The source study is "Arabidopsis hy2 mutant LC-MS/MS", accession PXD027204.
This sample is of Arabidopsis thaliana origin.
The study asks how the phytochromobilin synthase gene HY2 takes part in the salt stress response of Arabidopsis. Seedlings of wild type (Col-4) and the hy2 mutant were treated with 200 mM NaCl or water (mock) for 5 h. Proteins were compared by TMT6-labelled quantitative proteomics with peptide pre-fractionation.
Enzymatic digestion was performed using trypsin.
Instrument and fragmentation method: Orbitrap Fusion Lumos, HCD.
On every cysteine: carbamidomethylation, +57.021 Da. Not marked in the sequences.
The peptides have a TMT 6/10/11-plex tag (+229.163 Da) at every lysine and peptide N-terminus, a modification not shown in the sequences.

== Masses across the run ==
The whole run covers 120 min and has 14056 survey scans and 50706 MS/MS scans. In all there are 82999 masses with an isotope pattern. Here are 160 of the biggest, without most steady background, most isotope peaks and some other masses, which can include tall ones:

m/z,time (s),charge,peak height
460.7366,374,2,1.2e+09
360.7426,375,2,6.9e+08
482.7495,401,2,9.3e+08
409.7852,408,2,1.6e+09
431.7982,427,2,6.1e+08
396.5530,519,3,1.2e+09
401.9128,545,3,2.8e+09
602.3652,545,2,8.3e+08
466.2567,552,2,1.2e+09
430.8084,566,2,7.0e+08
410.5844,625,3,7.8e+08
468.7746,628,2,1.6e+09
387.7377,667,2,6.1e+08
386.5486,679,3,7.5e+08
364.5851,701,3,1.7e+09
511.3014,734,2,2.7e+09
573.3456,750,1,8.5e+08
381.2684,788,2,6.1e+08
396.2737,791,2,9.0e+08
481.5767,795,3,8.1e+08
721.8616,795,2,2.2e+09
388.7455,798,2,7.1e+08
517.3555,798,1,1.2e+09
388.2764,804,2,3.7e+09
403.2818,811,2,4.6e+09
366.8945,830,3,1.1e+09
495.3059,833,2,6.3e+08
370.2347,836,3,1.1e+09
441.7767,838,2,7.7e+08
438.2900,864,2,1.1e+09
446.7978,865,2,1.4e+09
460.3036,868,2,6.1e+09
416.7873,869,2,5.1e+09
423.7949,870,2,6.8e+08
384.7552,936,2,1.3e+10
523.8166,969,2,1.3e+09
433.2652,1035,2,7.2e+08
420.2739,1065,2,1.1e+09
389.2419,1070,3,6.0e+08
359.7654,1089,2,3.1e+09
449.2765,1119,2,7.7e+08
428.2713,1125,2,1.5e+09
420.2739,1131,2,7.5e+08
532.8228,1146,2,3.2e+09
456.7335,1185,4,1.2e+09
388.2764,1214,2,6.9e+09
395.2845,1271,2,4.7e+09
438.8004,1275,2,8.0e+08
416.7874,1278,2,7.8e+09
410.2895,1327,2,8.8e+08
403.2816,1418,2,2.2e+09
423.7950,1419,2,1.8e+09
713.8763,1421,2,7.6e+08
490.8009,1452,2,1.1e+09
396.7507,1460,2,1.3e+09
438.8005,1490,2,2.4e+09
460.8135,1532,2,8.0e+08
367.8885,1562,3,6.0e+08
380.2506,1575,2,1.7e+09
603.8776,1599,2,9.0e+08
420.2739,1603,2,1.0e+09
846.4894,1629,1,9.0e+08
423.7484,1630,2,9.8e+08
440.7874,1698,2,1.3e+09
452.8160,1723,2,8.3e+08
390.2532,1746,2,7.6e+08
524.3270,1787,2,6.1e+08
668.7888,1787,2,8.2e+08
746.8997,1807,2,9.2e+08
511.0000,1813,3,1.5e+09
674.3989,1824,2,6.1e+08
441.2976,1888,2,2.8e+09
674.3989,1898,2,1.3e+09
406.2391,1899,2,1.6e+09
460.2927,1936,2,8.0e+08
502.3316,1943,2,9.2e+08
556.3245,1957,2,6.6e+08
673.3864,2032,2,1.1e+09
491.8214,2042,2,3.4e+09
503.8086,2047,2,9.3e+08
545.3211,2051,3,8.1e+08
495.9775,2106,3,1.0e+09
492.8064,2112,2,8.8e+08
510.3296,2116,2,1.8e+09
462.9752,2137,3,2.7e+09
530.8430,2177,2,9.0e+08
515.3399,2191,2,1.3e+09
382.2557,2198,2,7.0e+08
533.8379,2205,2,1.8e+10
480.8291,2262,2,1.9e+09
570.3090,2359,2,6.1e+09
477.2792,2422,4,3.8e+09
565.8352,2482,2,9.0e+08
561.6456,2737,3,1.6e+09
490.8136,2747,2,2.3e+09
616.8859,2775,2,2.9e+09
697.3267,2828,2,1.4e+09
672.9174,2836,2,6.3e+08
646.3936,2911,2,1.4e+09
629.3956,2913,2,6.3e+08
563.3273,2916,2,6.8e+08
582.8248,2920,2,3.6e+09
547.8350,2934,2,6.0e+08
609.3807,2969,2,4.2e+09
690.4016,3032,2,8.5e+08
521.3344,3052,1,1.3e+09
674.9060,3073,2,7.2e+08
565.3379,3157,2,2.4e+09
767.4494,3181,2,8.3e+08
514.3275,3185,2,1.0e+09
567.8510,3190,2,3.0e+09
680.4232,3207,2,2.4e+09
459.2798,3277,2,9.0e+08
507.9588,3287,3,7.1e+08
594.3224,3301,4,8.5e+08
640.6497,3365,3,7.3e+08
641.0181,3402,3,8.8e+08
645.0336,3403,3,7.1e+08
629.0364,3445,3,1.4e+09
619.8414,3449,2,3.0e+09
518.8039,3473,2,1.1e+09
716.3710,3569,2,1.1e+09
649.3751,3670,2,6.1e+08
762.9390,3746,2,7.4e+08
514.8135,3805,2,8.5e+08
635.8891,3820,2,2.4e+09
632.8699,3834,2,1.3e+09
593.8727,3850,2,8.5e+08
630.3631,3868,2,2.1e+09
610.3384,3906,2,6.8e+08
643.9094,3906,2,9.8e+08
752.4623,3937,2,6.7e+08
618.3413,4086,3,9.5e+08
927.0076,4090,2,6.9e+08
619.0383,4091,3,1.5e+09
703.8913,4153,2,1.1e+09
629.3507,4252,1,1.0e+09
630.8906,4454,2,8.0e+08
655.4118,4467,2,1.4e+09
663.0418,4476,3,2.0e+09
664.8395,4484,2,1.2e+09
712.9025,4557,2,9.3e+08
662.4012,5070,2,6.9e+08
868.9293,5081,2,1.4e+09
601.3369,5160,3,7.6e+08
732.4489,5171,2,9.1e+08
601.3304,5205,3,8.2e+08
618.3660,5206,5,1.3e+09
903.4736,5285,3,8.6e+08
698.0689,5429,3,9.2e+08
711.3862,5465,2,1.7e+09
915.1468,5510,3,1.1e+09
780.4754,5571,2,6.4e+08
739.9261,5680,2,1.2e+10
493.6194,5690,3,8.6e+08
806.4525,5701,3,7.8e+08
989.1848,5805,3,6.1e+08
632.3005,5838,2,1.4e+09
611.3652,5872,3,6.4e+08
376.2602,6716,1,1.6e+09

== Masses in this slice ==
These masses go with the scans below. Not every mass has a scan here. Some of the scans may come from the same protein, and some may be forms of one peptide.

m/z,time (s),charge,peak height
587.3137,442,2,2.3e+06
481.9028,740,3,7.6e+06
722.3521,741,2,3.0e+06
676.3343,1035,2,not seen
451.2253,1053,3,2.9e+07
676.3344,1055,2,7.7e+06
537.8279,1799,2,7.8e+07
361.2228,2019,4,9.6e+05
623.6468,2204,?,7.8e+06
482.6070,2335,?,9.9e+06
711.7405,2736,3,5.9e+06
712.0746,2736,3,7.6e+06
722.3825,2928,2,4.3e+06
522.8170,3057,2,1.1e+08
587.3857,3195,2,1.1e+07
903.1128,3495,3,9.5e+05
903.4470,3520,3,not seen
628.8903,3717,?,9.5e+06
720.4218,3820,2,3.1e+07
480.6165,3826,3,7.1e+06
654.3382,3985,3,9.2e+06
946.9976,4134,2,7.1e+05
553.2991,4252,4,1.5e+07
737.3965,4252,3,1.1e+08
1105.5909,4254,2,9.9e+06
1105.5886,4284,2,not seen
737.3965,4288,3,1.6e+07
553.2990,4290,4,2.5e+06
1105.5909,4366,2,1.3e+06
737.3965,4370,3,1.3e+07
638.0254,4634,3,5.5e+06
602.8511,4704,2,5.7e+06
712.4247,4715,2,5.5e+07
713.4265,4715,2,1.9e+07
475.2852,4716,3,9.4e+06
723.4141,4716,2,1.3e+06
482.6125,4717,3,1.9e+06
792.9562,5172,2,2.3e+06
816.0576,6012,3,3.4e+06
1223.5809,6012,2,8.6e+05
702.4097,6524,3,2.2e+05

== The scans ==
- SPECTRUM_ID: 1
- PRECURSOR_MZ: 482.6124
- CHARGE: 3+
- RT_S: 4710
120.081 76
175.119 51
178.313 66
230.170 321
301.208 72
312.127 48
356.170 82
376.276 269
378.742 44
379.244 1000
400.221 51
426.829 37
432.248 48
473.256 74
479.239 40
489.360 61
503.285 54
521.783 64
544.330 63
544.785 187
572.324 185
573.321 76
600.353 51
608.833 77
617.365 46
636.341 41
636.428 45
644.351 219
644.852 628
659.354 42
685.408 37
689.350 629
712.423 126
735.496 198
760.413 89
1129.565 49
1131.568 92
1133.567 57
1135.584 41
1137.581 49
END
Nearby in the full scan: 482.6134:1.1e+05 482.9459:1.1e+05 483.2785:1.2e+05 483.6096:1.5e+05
Matches: {"AMAADVFIK + a sodium ion in place of a proton (+21.982 Da) (site open)": "very likely, 90%"}
Fragment matches:
120.081	immonium F
230.170	cleaved tag
301.208	b1
376.276	y1
432.248	b2
489.360	y2
503.285	b3
636.428	y3
735.496	y4

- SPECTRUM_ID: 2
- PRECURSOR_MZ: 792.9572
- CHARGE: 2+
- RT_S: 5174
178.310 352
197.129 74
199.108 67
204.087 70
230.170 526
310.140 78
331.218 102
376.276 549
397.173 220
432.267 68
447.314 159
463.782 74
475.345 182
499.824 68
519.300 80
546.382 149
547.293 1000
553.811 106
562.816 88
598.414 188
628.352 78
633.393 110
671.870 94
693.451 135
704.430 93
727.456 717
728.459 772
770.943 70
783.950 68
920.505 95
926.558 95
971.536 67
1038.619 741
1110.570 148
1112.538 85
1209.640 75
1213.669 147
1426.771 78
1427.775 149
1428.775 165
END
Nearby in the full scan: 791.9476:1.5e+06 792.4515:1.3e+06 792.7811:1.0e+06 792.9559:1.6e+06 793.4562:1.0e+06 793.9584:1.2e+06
Matches: {"TTDPFTFAVK": "near certain, 99%"}
Fragment matches:
230.170	cleaved tag
331.218	b1
376.276	y1
432.267	b2
475.345	y2
519.300	a3
546.382	y3
547.293	b3
693.451	y4
783.950	p-H2O(2+)
1038.619	y7
1110.570	b8
1209.640	b9

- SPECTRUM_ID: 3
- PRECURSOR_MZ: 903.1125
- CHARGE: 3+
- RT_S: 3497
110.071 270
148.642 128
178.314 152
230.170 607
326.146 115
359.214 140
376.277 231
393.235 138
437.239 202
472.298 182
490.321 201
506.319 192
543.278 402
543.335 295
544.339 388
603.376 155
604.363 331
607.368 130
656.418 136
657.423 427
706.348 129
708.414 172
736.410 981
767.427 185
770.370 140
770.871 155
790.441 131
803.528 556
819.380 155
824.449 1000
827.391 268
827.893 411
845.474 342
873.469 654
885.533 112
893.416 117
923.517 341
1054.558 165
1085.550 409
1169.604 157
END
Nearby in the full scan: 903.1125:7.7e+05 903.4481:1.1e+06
Matches: {"YLTEHPDPNNENMVGYNNK": "near certain, 99%"}
Fragment matches:
110.071	immonium H
230.170	cleaved tag
326.146	internal PNN
376.277	y1
393.235	b1
437.239	b5(2+)
490.321	y2
506.319	b2
543.278	b7(2+)
604.363	y3
607.368	b3
706.348	y10(2+)
708.414	a4
736.410	b4
767.427	y4
770.370	b11(2+)
770.871	b11(2+) 13C
824.449	y5
827.391	b12(2+)
827.893	b12(2+) 13C
845.474	a5
873.469	b5
923.517	y6
1054.558	y7
1085.550	b7

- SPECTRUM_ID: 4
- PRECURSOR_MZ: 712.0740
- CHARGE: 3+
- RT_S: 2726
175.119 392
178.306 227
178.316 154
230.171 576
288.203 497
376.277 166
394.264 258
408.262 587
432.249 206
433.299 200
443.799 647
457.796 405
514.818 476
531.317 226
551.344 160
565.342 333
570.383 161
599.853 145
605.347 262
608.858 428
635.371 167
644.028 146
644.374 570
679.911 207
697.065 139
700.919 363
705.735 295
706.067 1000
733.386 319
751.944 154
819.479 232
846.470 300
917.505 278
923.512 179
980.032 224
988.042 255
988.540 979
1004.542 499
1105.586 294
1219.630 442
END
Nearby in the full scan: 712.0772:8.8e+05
Matches: {"KNNVNTSALTQSEIR via the M+1 peak": "near certain, 99%"}
Fragment matches:
175.119	y1
230.171	cleaved tag
288.203	y2
408.262	b3(2+)
457.796	b4(2+)
514.818	b5(2+)
565.342	b6(2+)
599.853	b7-H2O(2+)
608.858	b7(2+)
635.371	b8-H2O(2+)
644.374	b8(2+)
700.919	b9(2+)
705.735	p-H2O(3+)
706.067	p-NH3(3+)
733.386	y6
846.470	y7
917.505	y8
923.512	b13(2+)
1004.542	y9
1105.586	y10
1219.630	y11

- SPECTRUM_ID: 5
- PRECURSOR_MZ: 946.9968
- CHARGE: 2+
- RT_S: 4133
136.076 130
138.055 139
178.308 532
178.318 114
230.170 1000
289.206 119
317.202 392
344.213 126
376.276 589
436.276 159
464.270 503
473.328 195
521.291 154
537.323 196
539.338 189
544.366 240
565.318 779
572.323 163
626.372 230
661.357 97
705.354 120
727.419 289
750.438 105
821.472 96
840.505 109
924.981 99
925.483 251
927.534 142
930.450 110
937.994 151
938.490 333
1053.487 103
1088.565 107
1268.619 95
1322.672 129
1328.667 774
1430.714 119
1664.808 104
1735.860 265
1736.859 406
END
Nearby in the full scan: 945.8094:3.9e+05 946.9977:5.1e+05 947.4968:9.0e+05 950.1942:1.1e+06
Matches: {"SFTPGSCSLTSYK": "near certain, 99%"}
Fragment matches:
136.076	immonium Y
230.170	cleaved tag
289.206	a1
317.202	b1
376.276	y1
436.276	a2
464.270	b2
537.323	a3
539.338	y2
565.318	b3
626.372	y3
727.419	y4
840.505	y5
927.534	y6
937.994	p-H2O(2+)
938.490	p-NH3(2+)
1053.487	b8
1328.667	y10

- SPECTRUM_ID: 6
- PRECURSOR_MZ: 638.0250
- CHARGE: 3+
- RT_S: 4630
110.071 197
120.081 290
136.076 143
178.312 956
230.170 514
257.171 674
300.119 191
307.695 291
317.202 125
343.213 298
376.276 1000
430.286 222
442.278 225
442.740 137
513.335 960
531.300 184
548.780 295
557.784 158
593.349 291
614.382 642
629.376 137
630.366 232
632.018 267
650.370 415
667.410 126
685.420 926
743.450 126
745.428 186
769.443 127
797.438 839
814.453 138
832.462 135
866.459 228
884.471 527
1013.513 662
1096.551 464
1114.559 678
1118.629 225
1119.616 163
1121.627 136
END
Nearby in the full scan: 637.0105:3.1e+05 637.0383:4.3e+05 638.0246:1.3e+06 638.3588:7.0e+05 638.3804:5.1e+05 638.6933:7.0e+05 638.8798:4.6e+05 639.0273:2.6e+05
Matches: {"SIYGFSETIATHK": "near certain, 99%"}
Fragment matches:
110.071	immonium H
120.081	immonium F
136.076	immonium Y
230.170	cleaved tag
257.171	y2(2+)
307.695	y3(2+)
317.202	b1
343.213	y4(2+)
376.276	y1
430.286	b2
513.335	y2
593.349	b3
614.382	y3
632.018	p-H2O(3+)
650.370	b4
667.410	y4-H2O
685.420	y4
769.443	a5
797.438	b5
866.459	b6-H2O
884.471	b6
1013.513	b7
1096.551	b8-H2O
1114.559	b8

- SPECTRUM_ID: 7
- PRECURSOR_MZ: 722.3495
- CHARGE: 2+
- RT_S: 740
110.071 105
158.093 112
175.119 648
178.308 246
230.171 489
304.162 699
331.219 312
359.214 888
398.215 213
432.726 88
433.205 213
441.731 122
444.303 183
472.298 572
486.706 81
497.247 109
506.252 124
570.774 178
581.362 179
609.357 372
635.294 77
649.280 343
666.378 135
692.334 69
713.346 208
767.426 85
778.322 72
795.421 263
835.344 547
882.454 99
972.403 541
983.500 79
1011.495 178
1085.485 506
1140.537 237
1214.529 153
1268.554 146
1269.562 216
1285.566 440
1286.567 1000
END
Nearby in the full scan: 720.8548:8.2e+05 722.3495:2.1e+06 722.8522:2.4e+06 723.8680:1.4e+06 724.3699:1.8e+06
Matches: {"ELHGESEEER": "near certain, 99%"}
Fragment matches:
110.071	immonium H
158.093	y1-NH3
175.119	y1
230.171	cleaved tag
304.162	y2
331.219	a1
359.214	b1
398.215	b5(2+)
432.726	b6-H2O(2+)
433.205	y3
441.731	b6(2+)
444.303	a2
472.298	b2
486.706	y8(2+)
497.247	b7-H2O(2+)
506.252	b7(2+)
570.774	b8(2+)
581.362	a3
609.357	b3
635.294	b9(2+)
649.280	y5
666.378	b4
713.346	p-H2O(2+)
767.426	a5
778.322	y6
795.421	b5
835.344	y7
882.454	b6
972.403	y8
983.500	a7
1011.495	b7
1085.485	y9
1140.537	b8

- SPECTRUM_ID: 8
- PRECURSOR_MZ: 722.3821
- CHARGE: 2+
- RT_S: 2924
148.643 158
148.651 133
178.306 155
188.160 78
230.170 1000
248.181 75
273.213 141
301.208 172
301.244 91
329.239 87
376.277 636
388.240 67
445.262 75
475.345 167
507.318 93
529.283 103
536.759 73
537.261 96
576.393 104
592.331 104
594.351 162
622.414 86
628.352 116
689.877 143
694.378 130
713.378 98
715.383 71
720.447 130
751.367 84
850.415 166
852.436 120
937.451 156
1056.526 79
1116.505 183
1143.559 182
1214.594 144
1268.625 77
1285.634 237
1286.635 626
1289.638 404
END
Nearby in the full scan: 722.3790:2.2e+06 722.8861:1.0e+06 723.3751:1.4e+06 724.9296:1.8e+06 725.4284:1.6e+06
Matches: {"ASGFEESMK": "near certain, 99%"}
Fragment matches:
230.170	cleaved tag
273.213	a1
301.208	b1
376.277	y1
388.240	b2
445.262	b3
507.318	y2
592.331	b4
594.351	y3
713.378	p-H2O(2+)
850.415	b6
852.436	y5
937.451	b7
1056.526	y7
1143.559	y8

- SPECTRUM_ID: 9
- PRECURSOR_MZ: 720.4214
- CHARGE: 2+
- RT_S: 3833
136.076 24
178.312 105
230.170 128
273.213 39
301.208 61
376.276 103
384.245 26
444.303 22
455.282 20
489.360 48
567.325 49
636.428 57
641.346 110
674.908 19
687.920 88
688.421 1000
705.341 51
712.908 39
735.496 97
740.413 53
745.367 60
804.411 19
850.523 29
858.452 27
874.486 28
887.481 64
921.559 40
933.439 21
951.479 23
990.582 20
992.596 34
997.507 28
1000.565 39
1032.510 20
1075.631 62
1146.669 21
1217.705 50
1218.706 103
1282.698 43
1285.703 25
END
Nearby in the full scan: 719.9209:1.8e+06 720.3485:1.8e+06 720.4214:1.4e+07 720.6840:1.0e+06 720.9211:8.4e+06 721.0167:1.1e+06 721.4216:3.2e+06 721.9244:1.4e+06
Compared with scan 1, this peptide measures about 5.99 Da lighter. Shared peaks include that scan's b1, y1, y2, y3 and y4.
Matches: {"AM(ox)AADVFIK": "near certain, 99%"}
Fragment matches:
230.170	cleaved tag
273.213	a1
301.208	b1
376.276	y1
384.245	b2-CH4SO
455.282	b3-CH4SO
489.360	y2
636.428	y3
641.346	b5-CH4SO
688.421	p-CH4SO(2+)
705.341	b5
735.496	y4
740.413	b6-CH4SO
804.411	b6
850.523	y5
887.481	b7-CH4SO
921.559	y6
951.479	b7
992.596	y7
1000.565	b8-CH4SO
1075.631	y8-CH4SO

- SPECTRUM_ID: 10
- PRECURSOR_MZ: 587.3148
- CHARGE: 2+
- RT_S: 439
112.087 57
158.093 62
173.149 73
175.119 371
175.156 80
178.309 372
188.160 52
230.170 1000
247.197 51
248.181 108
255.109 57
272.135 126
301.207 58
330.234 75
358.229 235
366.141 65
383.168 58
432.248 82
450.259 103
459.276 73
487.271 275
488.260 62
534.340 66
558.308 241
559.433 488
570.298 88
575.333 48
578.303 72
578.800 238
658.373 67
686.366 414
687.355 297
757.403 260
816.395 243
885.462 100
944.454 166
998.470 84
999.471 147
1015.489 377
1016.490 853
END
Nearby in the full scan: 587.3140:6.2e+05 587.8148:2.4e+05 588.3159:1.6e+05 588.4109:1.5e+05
Matches: {"QEAQAQNR": "near certain, 99%"}
Fragment matches:
112.087	immonium R-NH3
158.093	y1-NH3
175.119	y1
230.170	cleaved tag
272.135	y2-NH3
330.234	a1
358.229	b1
459.276	a2
487.271	b2
488.260	y4
558.308	b3
578.303	p-H2O(2+)
578.800	p-NH3(2+)
658.373	a4
686.366	b4
687.355	y6
757.403	b5
816.395	y7
885.462	b6

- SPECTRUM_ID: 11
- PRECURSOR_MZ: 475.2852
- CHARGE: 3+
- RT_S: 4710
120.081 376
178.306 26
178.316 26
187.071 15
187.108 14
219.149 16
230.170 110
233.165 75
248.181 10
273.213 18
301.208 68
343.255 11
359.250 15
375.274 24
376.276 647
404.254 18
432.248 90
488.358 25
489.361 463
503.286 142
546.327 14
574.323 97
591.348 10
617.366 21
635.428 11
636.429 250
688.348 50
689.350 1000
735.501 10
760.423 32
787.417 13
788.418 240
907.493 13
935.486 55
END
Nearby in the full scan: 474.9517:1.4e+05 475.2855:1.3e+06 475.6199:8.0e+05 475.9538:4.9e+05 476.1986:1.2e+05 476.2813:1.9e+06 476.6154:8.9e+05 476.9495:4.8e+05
Relative to scan 9, the neutral mass is about 15.99 Da lighter. Recurring here: scan 9's b1, y1, y2, y3 and y4. Shifted by that mass: scan 9's b5 to 689.350, b6 to 788.418, b7 to 935.486.
Matches: {"AMAADVFIK": "near certain, 99%"}
Fragment matches:
120.081	immonium F
187.071	internal AD
230.170	cleaved tag
273.213	a1
301.208	b1
359.250	y1-NH3
376.276	y1
404.254	a2
432.248	b2
489.361	y2
503.286	b3
546.327	a4
574.323	b4
636.429	y3
689.350	b5
735.501	y4
760.423	a6
788.418	b6
907.493	a7
935.486	b7

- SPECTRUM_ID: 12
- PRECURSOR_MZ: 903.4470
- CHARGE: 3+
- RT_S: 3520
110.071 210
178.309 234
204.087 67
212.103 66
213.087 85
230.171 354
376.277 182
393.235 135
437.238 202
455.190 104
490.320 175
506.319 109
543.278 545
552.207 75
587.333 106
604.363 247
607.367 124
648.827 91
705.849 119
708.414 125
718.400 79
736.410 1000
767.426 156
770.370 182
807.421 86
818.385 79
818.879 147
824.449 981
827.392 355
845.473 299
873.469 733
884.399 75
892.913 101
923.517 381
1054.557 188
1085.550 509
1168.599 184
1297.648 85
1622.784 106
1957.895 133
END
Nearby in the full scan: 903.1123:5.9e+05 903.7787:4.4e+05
Matches: {"YLTEHPDPNNENMVGYNNK via the M+1 peak": "near certain, 99%"}
Fragment matches:
110.071	immonium H
212.103	internal PN
213.087	internal PD
230.171	cleaved tag
376.277	y1
393.235	b1
437.238	b5(2+)
455.190	internal PNNE
490.320	y2
506.319	b2
543.278	b7(2+)
587.333	y3-NH3
604.363	y3
607.367	b3
648.827	b9(2+)
705.849	b10(2+)
708.414	a4
718.400	b4-H2O
736.410	b4
767.426	y4
770.370	b11(2+)
807.421	y5-NH3
818.385	b12-H2O(2+)
818.879	b12-NH3(2+)
824.449	y5
827.392	b12(2+)
845.473	a5
873.469	b5
884.399	b13-NH3(2+)
892.913	b13(2+)
923.517	y6
1054.557	y7
1085.550	b7
1168.599	y8
1297.648	y9
1622.784	y12

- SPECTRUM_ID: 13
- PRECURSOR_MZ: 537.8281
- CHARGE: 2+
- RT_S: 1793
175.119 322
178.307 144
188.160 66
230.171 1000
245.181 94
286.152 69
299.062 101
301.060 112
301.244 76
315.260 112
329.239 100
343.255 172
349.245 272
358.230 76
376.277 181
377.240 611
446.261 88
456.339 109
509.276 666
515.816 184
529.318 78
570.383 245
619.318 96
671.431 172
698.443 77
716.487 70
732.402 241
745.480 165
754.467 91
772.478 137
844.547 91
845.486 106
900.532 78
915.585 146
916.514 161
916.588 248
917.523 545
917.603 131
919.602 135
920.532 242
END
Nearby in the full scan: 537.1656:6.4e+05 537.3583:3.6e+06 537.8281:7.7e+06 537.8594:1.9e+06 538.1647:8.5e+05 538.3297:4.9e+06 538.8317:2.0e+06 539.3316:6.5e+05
Matches: {"LLNTTQR": "near certain, 99%"}
Fragment matches:
175.119	y1
230.171	cleaved tag
286.152	y2-NH3
315.260	a1
343.255	b1
456.339	b2
529.318	p-NH3(2+)
570.383	b3
619.318	y5
671.431	b4
732.402	y6
754.467	b5-H2O
772.478	b5
900.532	b6

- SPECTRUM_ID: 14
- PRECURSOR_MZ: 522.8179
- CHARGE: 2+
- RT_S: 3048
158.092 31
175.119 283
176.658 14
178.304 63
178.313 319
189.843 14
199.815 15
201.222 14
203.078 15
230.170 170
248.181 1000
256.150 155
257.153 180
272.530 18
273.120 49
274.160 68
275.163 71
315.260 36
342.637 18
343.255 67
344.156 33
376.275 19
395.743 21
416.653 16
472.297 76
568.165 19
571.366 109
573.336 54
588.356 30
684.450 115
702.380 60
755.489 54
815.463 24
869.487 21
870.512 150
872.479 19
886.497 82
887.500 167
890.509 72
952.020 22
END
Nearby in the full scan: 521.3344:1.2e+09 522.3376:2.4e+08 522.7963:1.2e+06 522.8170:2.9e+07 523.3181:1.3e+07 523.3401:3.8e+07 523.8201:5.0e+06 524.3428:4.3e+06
Matches: {"IEVLADR": "near certain, 99%"}
Fragment matches:
158.092	y1-NH3
175.119	y1
230.170	cleaved tag
273.120	y2-NH3
315.260	a1
343.255	b1
344.156	y3-NH3
472.297	b2
571.366	b3
573.336	y5
684.450	b4
702.380	y6
755.489	b5
870.512	b6

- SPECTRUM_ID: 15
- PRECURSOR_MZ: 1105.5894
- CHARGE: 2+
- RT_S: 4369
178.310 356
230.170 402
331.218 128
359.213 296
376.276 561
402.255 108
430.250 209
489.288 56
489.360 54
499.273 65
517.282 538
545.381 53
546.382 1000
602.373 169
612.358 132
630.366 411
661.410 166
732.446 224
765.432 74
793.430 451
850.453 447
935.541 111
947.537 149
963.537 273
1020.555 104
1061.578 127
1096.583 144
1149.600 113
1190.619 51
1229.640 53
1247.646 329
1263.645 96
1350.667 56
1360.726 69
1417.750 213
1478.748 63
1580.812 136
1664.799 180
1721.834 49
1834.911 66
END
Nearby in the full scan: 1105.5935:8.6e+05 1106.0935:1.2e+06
Matches: {"EASLYGLGENSQAN(deam)GIK": "near certain, 99%"}
Fragment matches:
230.170	cleaved tag
331.218	a1
359.213	b1
376.276	y1
402.255	a2
430.250	b2
489.288	a3
489.360	y2
499.273	b3-H2O
517.282	b3
546.382	y3
602.373	a4
612.358	b4-H2O
630.366	b4
661.410	y4
732.446	y5
765.432	a5
793.430	b5
850.453	b6
935.541	a7
947.537	y7
963.537	b7
1020.555	b8
1061.578	y8
1096.583	p-H2O(2+)
1149.600	b9
1190.619	y9
1229.640	y10-H2O
1247.646	y10
1263.645	b10
1350.667	b11
1360.726	y11
1417.750	y12
1580.812	y13
1664.799	b14
1721.834	b15
1834.911	b16

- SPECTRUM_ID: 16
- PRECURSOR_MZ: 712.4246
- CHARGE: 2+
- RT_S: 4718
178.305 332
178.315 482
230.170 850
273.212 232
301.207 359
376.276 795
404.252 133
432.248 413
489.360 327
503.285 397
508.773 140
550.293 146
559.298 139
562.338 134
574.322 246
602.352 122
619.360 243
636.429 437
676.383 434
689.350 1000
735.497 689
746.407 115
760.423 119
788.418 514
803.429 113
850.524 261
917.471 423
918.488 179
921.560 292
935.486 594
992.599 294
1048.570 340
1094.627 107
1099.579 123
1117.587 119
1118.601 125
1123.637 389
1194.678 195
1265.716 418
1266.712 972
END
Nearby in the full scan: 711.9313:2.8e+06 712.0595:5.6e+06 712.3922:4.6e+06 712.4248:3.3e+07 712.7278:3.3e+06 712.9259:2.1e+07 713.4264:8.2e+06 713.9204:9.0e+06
Same neutral mass as scan 11, at another charge and at about the same time. Shared peaks include scan 11's b4, b5, b6, b7, y1, y2, y3 and y4.
Matches: {"AMAADVFIK": "near certain, 99%"}
Fragment matches:
230.170	cleaved tag
273.212	a1
301.207	b1
376.276	y1
404.252	a2
432.248	b2
489.360	y2
503.285	b3
574.322	b4
636.429	y3
689.350	b5
735.497	y4
760.423	a6
788.418	b6
850.524	y5
917.471	b7-H2O
921.560	y6
935.486	b7
992.599	y7
1048.570	b8
1123.637	y8
Likely also present: LCVGSGNVTVELGGGEK, charge 3, m/z 712.06; its peaks: y3 562.338, b3 602.352, y4 619.360, y5 676.383, b5 746.407, b6 803.429, b9 1117.587

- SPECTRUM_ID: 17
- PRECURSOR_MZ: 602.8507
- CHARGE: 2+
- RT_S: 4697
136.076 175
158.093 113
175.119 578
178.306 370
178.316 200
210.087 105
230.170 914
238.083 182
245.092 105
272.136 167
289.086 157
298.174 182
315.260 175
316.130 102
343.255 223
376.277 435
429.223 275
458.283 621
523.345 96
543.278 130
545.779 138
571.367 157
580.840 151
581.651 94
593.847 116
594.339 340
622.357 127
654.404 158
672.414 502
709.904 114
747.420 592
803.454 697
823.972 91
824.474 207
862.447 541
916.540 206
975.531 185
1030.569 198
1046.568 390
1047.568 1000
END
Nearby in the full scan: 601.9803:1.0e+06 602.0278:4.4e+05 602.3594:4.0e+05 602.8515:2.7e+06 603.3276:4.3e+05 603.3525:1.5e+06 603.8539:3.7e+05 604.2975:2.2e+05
Matches: {"IDLTMLNR": "near certain, 99%"}
Fragment matches:
158.093	y1-NH3
175.119	y1
230.170	cleaved tag
272.136	y2-NH3
315.260	a1
343.255	b1
458.283	b2
571.367	b3
593.847	p-H2O(2+)
594.339	p-NH3(2+)
654.404	b4-H2O
672.414	b4
747.420	y6
803.454	b5
862.447	y7
916.540	b6

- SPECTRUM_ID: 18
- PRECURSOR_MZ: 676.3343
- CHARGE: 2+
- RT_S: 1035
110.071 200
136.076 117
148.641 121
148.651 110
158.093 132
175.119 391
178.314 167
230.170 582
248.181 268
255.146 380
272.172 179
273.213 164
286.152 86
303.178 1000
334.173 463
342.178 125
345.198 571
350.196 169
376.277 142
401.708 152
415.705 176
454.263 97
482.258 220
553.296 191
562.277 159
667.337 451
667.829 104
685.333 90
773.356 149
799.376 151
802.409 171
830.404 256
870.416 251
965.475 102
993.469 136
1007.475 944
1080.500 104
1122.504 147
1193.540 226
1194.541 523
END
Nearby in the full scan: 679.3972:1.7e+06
Matches: {"DHANYYSPR": "near certain, 99%"}
Fragment matches:
110.071	immonium H
136.076	immonium Y
158.093	y1-NH3
175.119	y1
230.170	cleaved tag
255.146	y2-NH3
272.172	y2
334.173	b4(2+)
342.178	y3-NH3
345.198	b1
415.705	b5(2+)
454.263	a2
482.258	b2
553.296	b3
667.337	b4
667.829	p-NH3(2+)
685.333	y5
799.376	y6
802.409	a5
830.404	b5
870.416	y7
965.475	a6
993.469	b6
1007.475	y8
1080.500	b7

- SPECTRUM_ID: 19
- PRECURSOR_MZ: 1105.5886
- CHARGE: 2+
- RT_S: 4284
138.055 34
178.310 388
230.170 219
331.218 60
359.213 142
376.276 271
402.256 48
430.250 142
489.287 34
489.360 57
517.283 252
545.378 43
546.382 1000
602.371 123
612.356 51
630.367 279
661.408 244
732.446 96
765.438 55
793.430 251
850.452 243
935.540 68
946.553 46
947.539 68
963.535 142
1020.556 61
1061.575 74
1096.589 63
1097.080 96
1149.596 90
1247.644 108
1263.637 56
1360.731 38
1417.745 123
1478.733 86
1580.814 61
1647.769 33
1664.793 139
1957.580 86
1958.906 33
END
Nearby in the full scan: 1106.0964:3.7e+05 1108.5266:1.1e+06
The same precursor as scan 15. Recurring here: scan 15's y4, y5, y7, y8, y10, y11, y12 and y13.
Matches: {"EASLYGLGENSQAN(deam)GIK": "near certain, 99%"}
Fragment matches:
230.170	cleaved tag
331.218	a1
359.213	b1
376.276	y1
402.256	a2
430.250	b2
489.287	a3
489.360	y2
517.283	b3
546.382	y3
602.371	a4
612.356	b4-H2O
630.367	b4
661.408	y4
732.446	y5
765.438	a5
793.430	b5
850.452	b6
935.540	a7
947.539	y7
963.535	b7
1020.556	b8
1061.575	y8
1096.589	p-H2O(2+)
1097.080	p-NH3(2+)
1149.596	b9
1247.644	y10
1263.637	b10
1360.731	y11
1417.745	y12
1478.733	b12
1580.814	y13
1647.769	b14-NH3
1664.793	b14

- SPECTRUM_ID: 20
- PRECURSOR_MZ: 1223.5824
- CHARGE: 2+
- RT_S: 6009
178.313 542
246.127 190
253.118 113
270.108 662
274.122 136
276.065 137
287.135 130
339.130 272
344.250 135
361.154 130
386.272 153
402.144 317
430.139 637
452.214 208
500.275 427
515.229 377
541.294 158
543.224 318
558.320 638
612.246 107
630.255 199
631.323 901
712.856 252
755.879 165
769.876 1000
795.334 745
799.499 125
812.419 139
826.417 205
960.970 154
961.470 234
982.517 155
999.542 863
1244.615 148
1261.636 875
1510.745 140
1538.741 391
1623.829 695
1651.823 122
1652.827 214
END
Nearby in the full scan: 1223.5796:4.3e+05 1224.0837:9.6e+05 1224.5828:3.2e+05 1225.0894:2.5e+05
Matches: {"RGDVGLGDFDYNLPGDCLSF": "very likely, 90%"}
Fragment matches:
246.127	internal CL-CO
253.118	y2
270.108	internal PGD
274.122	internal CL
276.065	internal DC
361.154	internal CLS
386.272	b1
430.139	internal PGDC
541.294	b3-NH3
543.224	internal PGDCL
558.320	b3
630.255	internal PGDCLS
631.323	b10(2+)
712.856	b11(2+)
769.876	b12(2+)
795.334	y7
826.417	b13(2+)
960.970	b16(2+)
961.470	b16(2+) 13C
982.517	b8-NH3
999.542	b8
1244.615	b10-NH3
1261.636	b10
1510.745	a12
1538.741	b12
1623.829	a13
1651.823	b13
1652.827	b13 13C

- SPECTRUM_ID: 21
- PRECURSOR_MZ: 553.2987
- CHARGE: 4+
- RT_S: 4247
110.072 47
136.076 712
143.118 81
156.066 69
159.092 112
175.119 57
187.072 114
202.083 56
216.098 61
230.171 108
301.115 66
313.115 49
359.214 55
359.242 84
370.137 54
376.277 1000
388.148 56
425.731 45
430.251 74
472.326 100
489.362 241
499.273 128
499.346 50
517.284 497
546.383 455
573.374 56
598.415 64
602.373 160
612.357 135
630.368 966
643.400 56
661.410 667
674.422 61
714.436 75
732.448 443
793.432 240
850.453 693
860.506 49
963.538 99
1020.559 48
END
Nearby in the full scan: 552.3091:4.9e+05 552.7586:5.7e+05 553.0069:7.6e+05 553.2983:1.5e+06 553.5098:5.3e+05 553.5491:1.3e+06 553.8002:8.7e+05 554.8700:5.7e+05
Same neutral mass as scan 15, in a different charge state, but 2 min earlier. Recurring here: scan 15's b6, b7, b8, y1, y2, y3, y4 and y5.
Matches: {"EASLYGLGENSQAN(deam)GIK": "near certain, 99%"}
Fragment matches:
136.076	immonium Y
187.072	internal GE
202.083	internal NS
216.098	internal SQ
230.171	cleaved tag
301.115	internal GEN
359.214	b1
376.277	y1
388.148	internal GENS
430.251	b2
489.362	y2
499.273	b3-H2O
517.284	b3
546.383	y3
602.373	a4
612.357	b4-H2O
630.368	b4
643.400	y4-H2O
661.410	y4
732.448	y5
793.432	b5
850.453	b6
860.506	y6
963.538	b7
1020.559	b8

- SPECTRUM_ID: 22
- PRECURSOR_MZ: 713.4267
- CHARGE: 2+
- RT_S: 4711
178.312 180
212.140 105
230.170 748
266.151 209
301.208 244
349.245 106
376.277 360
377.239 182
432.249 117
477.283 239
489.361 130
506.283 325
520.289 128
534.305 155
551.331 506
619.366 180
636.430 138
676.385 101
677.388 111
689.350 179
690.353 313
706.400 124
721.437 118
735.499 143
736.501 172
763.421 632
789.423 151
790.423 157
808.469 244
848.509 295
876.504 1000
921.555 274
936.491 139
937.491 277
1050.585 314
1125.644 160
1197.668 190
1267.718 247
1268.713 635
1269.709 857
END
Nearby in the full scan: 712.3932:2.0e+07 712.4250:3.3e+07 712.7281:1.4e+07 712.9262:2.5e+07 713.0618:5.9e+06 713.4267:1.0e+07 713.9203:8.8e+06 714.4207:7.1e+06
Matches: {"AMAADVFIK via the M+2 peak": "very likely, 90%"}
Fragment matches:
230.170	cleaved tag
301.208	b1
376.277	y1
432.249	b2
489.361	y2
636.430	y3
689.350	b5
690.353	b5 13C
735.499	y4
736.501	y4 13C
921.555	y6

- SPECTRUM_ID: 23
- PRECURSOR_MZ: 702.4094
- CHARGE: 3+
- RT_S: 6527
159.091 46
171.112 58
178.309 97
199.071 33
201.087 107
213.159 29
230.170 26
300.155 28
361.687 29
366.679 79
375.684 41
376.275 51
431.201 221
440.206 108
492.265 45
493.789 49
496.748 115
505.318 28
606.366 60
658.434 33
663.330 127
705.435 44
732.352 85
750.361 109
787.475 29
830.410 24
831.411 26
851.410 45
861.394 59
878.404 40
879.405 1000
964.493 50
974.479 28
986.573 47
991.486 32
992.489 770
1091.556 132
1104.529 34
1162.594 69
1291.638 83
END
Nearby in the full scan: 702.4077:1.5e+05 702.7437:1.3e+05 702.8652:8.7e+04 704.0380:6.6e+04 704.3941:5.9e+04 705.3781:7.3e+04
Matches: {"TTLLEQALETAVTEK": "very likely, 90%"}
Fragment matches:
230.170	cleaved tag
376.275	y1
505.318	y2
606.366	y3
658.434	b4
705.435	y4
787.475	b5
986.573	b7

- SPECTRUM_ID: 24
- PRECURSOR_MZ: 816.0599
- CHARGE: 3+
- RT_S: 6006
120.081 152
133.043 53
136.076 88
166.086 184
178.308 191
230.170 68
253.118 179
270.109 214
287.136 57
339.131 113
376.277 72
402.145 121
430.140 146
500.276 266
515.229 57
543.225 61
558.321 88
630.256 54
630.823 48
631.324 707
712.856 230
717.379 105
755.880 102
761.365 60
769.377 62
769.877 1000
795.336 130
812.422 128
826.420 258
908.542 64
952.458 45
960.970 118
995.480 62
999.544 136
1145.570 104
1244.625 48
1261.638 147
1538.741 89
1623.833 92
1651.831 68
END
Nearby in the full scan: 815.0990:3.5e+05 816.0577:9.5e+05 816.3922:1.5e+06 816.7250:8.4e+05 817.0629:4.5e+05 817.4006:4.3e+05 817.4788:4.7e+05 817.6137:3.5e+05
Same neutral mass as scan 20, at another charge and at about the same time. Shared peaks include scan 20's b11(2+), b12, b12(2+), b13, b13(2+), b16(2+), y2 and y7.
Matches: {"RGDVGLGDFDYNLPGDCLSF": "very likely, 90%"}
Fragment matches:
120.081	immonium F
133.043	immonium C(cam)
136.076	immonium Y
166.086	y1
230.170	cleaved tag
253.118	y2
270.109	internal PGD
430.140	internal PGDC
500.276	b8(2+)
543.225	internal PGDCL
558.321	b3
630.256	internal PGDCLS
631.324	b10(2+)
712.856	b11(2+)
761.365	b12-NH3(2+)
769.877	b12(2+)
795.336	y7
826.420	b13(2+)
952.458	b16-NH3(2+)
960.970	b16(2+)
999.544	b8
1244.625	b10-NH3
1261.638	b10
1538.741	b12
1623.833	a13
1651.831	b13

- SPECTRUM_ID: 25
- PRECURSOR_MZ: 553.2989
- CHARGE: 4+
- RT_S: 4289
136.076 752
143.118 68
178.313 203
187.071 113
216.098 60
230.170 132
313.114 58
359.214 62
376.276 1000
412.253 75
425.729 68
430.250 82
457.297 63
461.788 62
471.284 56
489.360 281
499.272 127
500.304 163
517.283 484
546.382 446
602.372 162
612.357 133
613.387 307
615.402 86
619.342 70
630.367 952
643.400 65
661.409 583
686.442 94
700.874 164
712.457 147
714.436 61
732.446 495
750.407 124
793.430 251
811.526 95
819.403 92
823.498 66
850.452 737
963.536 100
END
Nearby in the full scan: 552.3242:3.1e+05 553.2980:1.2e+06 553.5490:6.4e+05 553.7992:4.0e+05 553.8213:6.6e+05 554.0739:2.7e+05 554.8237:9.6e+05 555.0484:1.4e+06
Same precursor as scan 21. The peaks in common include scan 21's b5, b6, b7, y1, y2, y3, y4 and y5.
Matches: {"EASLYGLGENSQAN(deam)GIK": "near certain, 99%"}
Fragment matches:
136.076	immonium Y
187.071	internal GE
216.098	internal SQ
230.170	cleaved tag
359.214	b1
376.276	y1
430.250	b2
489.360	y2
499.272	b3-H2O
517.283	b3
546.382	y3
602.372	a4
612.357	b4-H2O
630.367	b4
643.400	y4-H2O
661.409	y4
732.446	y5
793.430	b5
850.452	b6
963.536	b7

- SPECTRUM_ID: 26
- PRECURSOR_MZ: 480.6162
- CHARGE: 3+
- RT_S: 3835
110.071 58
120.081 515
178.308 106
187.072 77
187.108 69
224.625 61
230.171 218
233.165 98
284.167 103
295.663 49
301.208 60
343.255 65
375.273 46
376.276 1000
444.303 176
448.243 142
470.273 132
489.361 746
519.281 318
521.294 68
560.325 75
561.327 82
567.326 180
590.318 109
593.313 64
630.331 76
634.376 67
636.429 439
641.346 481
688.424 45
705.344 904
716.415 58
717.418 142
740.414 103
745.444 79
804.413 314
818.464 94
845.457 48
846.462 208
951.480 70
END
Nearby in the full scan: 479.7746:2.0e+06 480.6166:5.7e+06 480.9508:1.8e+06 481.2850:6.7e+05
The same neutral mass as scan 9, at another charge and at about the same time. Recurring here: that scan's b1, b5, b6, b7, y1, y2 and y3.
Matches: {"AM(ox)AADVFIK": "near certain, 99%"}
Fragment matches:
120.081	immonium F
187.072	internal AD
230.171	cleaved tag
301.208	b1
376.276	y1
448.243	b2
489.361	y2
519.281	b3
590.318	b4
636.429	y3
641.346	b5-CH4SO
705.344	b5
740.414	b6-CH4SO
804.413	b6
951.480	b7

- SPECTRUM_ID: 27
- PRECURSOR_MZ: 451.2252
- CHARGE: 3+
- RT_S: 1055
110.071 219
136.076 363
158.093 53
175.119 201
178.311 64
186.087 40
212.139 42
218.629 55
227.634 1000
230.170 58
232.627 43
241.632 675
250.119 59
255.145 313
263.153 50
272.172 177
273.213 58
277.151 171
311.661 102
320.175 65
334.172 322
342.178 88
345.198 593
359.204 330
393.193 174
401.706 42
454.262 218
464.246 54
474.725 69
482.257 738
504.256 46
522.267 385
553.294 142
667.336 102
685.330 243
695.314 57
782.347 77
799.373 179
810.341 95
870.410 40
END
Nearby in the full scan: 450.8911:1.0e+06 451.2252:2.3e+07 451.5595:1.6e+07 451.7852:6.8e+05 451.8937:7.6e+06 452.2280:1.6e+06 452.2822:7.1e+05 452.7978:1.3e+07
The same neutral mass as scan 18, in a different charge state and at about the same time. Recurring here: that scan's b3, b4, b4(2+), y1, y2, y5, y6 and y7.
Matches: {"DHANYYSPR": "near certain, 99%"}
Fragment matches:
110.071	immonium H
136.076	immonium Y
158.093	y1-NH3
175.119	y1
186.087	internal AN
230.170	cleaved tag
232.627	b2-H2O(2+)
241.632	b2(2+)
255.145	y2-NH3
272.172	y2
277.151	b3(2+)
334.172	b4(2+)
342.178	y3-NH3
345.198	b1
359.204	y3
454.262	a2
464.246	b2-H2O
482.257	b2
504.256	y4-H2O
522.267	y4
553.294	b3
667.336	b4
685.330	y5
782.347	y6-NH3
799.373	y6
870.410	y7

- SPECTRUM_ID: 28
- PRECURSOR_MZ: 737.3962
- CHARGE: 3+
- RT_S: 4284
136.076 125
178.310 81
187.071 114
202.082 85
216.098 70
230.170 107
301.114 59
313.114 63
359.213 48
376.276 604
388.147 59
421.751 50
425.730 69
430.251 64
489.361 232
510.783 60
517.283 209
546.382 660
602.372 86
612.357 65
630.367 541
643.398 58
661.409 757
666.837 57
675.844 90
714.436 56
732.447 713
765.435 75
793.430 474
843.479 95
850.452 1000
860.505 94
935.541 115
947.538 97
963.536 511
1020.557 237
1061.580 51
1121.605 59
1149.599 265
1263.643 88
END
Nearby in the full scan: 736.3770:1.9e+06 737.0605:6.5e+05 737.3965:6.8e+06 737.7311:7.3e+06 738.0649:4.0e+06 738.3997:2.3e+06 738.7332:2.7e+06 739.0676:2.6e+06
The same neutral mass as scan 25, at another charge and at about the same time. Shared peaks include that scan's b5, b6, b7, y1, y2, y3, y4 and y5.
Matches: {"EASLYGLGENSQAN(deam)GIK": "near certain, 99%"}
Fragment matches:
136.076	immonium Y
187.071	internal GE
202.082	internal NS
216.098	internal SQ
230.170	cleaved tag
301.114	internal GEN
359.213	b1
376.276	y1
388.147	internal GENS
430.251	b2
489.361	y2
517.283	b3
546.382	y3
602.372	a4
612.357	b4-H2O
630.367	b4
643.398	y4-H2O
661.409	y4
732.447	y5
765.435	a5
793.430	b5
843.479	y6-NH3
850.452	b6
860.505	y6
935.541	a7
947.538	y7
963.536	b7
1020.557	b8
1061.580	y8
1121.605	a9
1149.599	b9
1263.643	b10

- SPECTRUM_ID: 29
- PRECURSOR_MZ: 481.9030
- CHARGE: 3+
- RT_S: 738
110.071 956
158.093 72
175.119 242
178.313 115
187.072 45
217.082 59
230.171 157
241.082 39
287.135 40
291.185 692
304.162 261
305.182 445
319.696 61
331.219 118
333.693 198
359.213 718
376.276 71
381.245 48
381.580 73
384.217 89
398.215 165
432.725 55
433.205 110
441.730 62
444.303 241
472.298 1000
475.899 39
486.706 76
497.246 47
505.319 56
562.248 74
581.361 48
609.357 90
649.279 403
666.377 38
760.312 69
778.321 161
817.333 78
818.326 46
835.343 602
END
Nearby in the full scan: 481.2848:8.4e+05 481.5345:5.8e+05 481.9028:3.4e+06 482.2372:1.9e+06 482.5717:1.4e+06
Same neutral mass as scan 7, at another charge and at about the same time. The peaks in common include that scan's b6(2+), y1, y2, y3, y5, y6, y7 and y8(2+).
Matches: {"ELHGESEEER": "near certain, 99%"}
Fragment matches:
110.071	immonium H
158.093	y1-NH3
175.119	y1
187.072	internal GE
217.082	internal ES
230.171	cleaved tag
287.135	y2-NH3
304.162	y2
305.182	b3(2+)
331.219	a1
333.693	b4(2+)
359.213	b1
398.215	b5(2+)
432.725	b6-H2O(2+)
433.205	y3
441.730	b6(2+)
444.303	a2
472.298	b2
475.899	p-H2O(3+)
486.706	y8(2+)
497.246	b7-H2O(2+)
562.248	y4
581.361	a3
609.357	b3
649.279	y5
666.377	b4
760.312	y6-H2O
778.321	y6
817.333	y7-H2O
835.343	y7

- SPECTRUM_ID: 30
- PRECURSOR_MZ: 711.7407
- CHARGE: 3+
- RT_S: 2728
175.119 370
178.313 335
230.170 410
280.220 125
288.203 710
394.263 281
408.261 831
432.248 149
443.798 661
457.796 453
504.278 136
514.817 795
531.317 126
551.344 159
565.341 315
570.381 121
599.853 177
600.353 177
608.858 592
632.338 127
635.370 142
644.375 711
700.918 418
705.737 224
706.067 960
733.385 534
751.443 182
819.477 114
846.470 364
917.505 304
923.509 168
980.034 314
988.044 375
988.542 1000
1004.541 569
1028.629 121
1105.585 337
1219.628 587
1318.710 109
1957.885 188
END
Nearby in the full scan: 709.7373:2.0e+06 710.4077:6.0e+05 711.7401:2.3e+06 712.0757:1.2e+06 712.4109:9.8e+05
Matches: {"KNNVNTSALTQSEIR": "near certain, 99%"}
Fragment matches:
175.119	y1
230.170	cleaved tag
288.203	y2
408.261	b3(2+)
457.796	b4(2+)
504.278	y4
514.817	b5(2+)
565.341	b6(2+)
599.853	b7-H2O(2+)
600.353	b7-H2O(2+) 13C
608.858	b7(2+)
632.338	y5
635.370	b8-H2O(2+)
644.375	b8(2+)
700.918	b9(2+)
705.737	p-H2O(3+)
706.067	p-NH3(3+)
733.385	y6
751.443	b10(2+)
846.470	y7
917.505	y8
923.509	b13(2+)
1004.541	y9
1028.629	b5
1105.585	y10
1219.628	y11
1318.710	y12

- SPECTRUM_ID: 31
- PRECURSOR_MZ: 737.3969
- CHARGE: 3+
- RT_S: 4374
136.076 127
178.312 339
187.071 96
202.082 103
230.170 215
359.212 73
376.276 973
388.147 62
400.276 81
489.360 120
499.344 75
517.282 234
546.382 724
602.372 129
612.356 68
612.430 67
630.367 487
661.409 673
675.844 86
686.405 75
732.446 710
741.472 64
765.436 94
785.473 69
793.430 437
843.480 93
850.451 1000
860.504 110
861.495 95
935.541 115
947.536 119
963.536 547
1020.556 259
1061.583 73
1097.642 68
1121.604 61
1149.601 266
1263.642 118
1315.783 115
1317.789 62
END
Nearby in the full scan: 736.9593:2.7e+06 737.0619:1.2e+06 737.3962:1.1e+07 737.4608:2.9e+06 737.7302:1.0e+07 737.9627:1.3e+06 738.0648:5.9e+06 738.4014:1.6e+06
Same precursor as scan 28, but 2 min later. The peaks in common include that scan's y1, y2, y3, y4, y5, y6, y7 and y8.
Matches: {"EASLYGLGENSQAN(deam)GIK": "near certain, 99%"}
Fragment matches:
136.076	immonium Y
187.071	internal GE
202.082	internal NS
230.170	cleaved tag
359.212	b1
376.276	y1
388.147	internal GENS
489.360	y2
517.282	b3
546.382	y3
602.372	a4
612.356	b4-H2O
630.367	b4
661.409	y4
732.446	y5
765.436	a5
793.430	b5
843.480	y6-NH3
850.451	b6
860.504	y6
935.541	a7
947.536	y7
963.536	b7
1020.556	b8
1061.583	y8
1121.604	a9
1149.601	b9
1263.642	b10

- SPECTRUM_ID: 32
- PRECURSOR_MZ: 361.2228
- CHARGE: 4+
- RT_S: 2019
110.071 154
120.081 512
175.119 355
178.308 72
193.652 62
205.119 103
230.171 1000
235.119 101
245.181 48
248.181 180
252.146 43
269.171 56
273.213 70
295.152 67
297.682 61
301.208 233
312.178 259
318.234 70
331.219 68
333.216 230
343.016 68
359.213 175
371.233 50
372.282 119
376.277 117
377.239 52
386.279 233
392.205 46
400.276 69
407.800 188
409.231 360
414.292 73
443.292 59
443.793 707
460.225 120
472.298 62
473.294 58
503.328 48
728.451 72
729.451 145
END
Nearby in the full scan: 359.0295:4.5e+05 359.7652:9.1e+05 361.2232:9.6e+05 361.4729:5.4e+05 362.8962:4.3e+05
Matches: {"AIKDFPHR": "near certain, 99%"}
Fragment matches:
110.071	immonium H
120.081	immonium F
175.119	y1
205.119	y3(2+)
230.171	cleaved tag
235.119	internal PH
273.213	a1
295.152	y2-NH3
301.208	b1
312.178	y2
386.279	b3(2+)
392.205	y3-NH3
409.231	y3
414.292	b2
443.793	b4(2+)
473.294	internal KD

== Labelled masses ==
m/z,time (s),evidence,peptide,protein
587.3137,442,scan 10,QEAQAQNR,PRP8A (or a close relative)
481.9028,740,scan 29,ELHGESEEER,RAF1.1
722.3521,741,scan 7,ELHGESEEER,RAF1.1
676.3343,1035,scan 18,DHANYYSPR,XYL1
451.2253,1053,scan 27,DHANYYSPR,XYL1
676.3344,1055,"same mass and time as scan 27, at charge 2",DHANYYSPR,XYL1
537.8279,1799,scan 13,LLNTTQR,RAF1.1
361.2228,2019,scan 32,AIKDFPHR,RAF1.1
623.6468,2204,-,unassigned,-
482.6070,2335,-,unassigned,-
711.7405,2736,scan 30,KNNVNTSALTQSEIR,PRP8A
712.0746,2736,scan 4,KNNVNTSALTQSEIR via the M+1 peak,PRP8A
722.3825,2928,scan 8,ASGFEESMK,PRP8A (or a close relative)
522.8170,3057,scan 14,IEVLADR,RAF1.1
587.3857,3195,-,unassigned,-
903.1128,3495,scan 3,YLTEHPDPNNENMVGYNNK,PRP8A
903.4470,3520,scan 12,YLTEHPDPNNENMVGYNNK via the M+1 peak,PRP8A
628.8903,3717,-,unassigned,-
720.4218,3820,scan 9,AM(ox)AADVFIK,XYL1
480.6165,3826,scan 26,AM(ox)AADVFIK,XYL1
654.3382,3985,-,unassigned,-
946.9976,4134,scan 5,SFTPGSCSLTSYK,PRP8A (or a close relative)
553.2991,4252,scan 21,EASLYGLGENSQAN(deam)GIK,XYL1
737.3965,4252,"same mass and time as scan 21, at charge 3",EASLYGLGENSQAN(deam)GIK,XYL1
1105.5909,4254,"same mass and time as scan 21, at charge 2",EASLYGLGENSQAN(deam)GIK,XYL1
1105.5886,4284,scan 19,EASLYGLGENSQAN(deam)GIK,XYL1
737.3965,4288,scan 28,EASLYGLGENSQAN(deam)GIK,XYL1
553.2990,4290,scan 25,EASLYGLGENSQAN(deam)GIK,XYL1
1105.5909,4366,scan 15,EASLYGLGENSQAN(deam)GIK,XYL1
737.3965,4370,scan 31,EASLYGLGENSQAN(deam)GIK,XYL1
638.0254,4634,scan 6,SIYGFSETIATHK,XYL1
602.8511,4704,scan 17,IDLTMLNR,PRP8A
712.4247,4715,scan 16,AMAADVFIK,XYL1
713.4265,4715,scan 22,AMAADVFIK via the M+2 peak,XYL1
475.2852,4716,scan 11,AMAADVFIK,XYL1
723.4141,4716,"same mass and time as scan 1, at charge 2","AMAADVFIK and a sodium ion in place of a proton (+21.982 Da), position not fixed by the fragments",XYL1
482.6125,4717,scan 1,AMAADVFIK with a sodium ion in place of a proton (+21.982 Da); the site is not settled,XYL1
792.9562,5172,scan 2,TTDPFTFAVK,XYL1
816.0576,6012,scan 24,RGDVGLGDFDYNLPGDCLSF,RAF1.1
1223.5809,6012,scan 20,RGDVGLGDFDYNLPGDCLSF,RAF1.1
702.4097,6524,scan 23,TTLLEQALETAVTEK,RAF1.1

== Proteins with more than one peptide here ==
- Scans 1, 2, 6, 9, 11, 15, 16, 18, 19, 21, 22, 25, 26, 27, 28 and 31: 5 peptides of Alpha-xylosidase 1 (XYL1, Q9S7Y7). These scans cover residues 134-143, 174-190, 384-392, 520-532 and 620-628 of its 915 residues.
- Scans 3, 4, 5, 8, 10, 12, 17 and 30: 6 peptides of Pre-mRNA-processing-splicing factor 8A (PRP8A, Q9SSD2). These scans cover residues 1011-1018, 1136-1154, 1418-1425, 1530-1538, 2018-2032 and 2241-2253 of its 2359 residues. 3 of the peptides could also come from a close relative.
- Scans 7, 13, 14, 20, 23, 24, 29 and 32: 6 peptides of Rubisco accumulation factor 1.1, chloroplastic (RAF1.1, Q9LKR8). These scans cover residues 78-84, 158-164, 187-214, 231-245 and 253-262 of its 434 residues.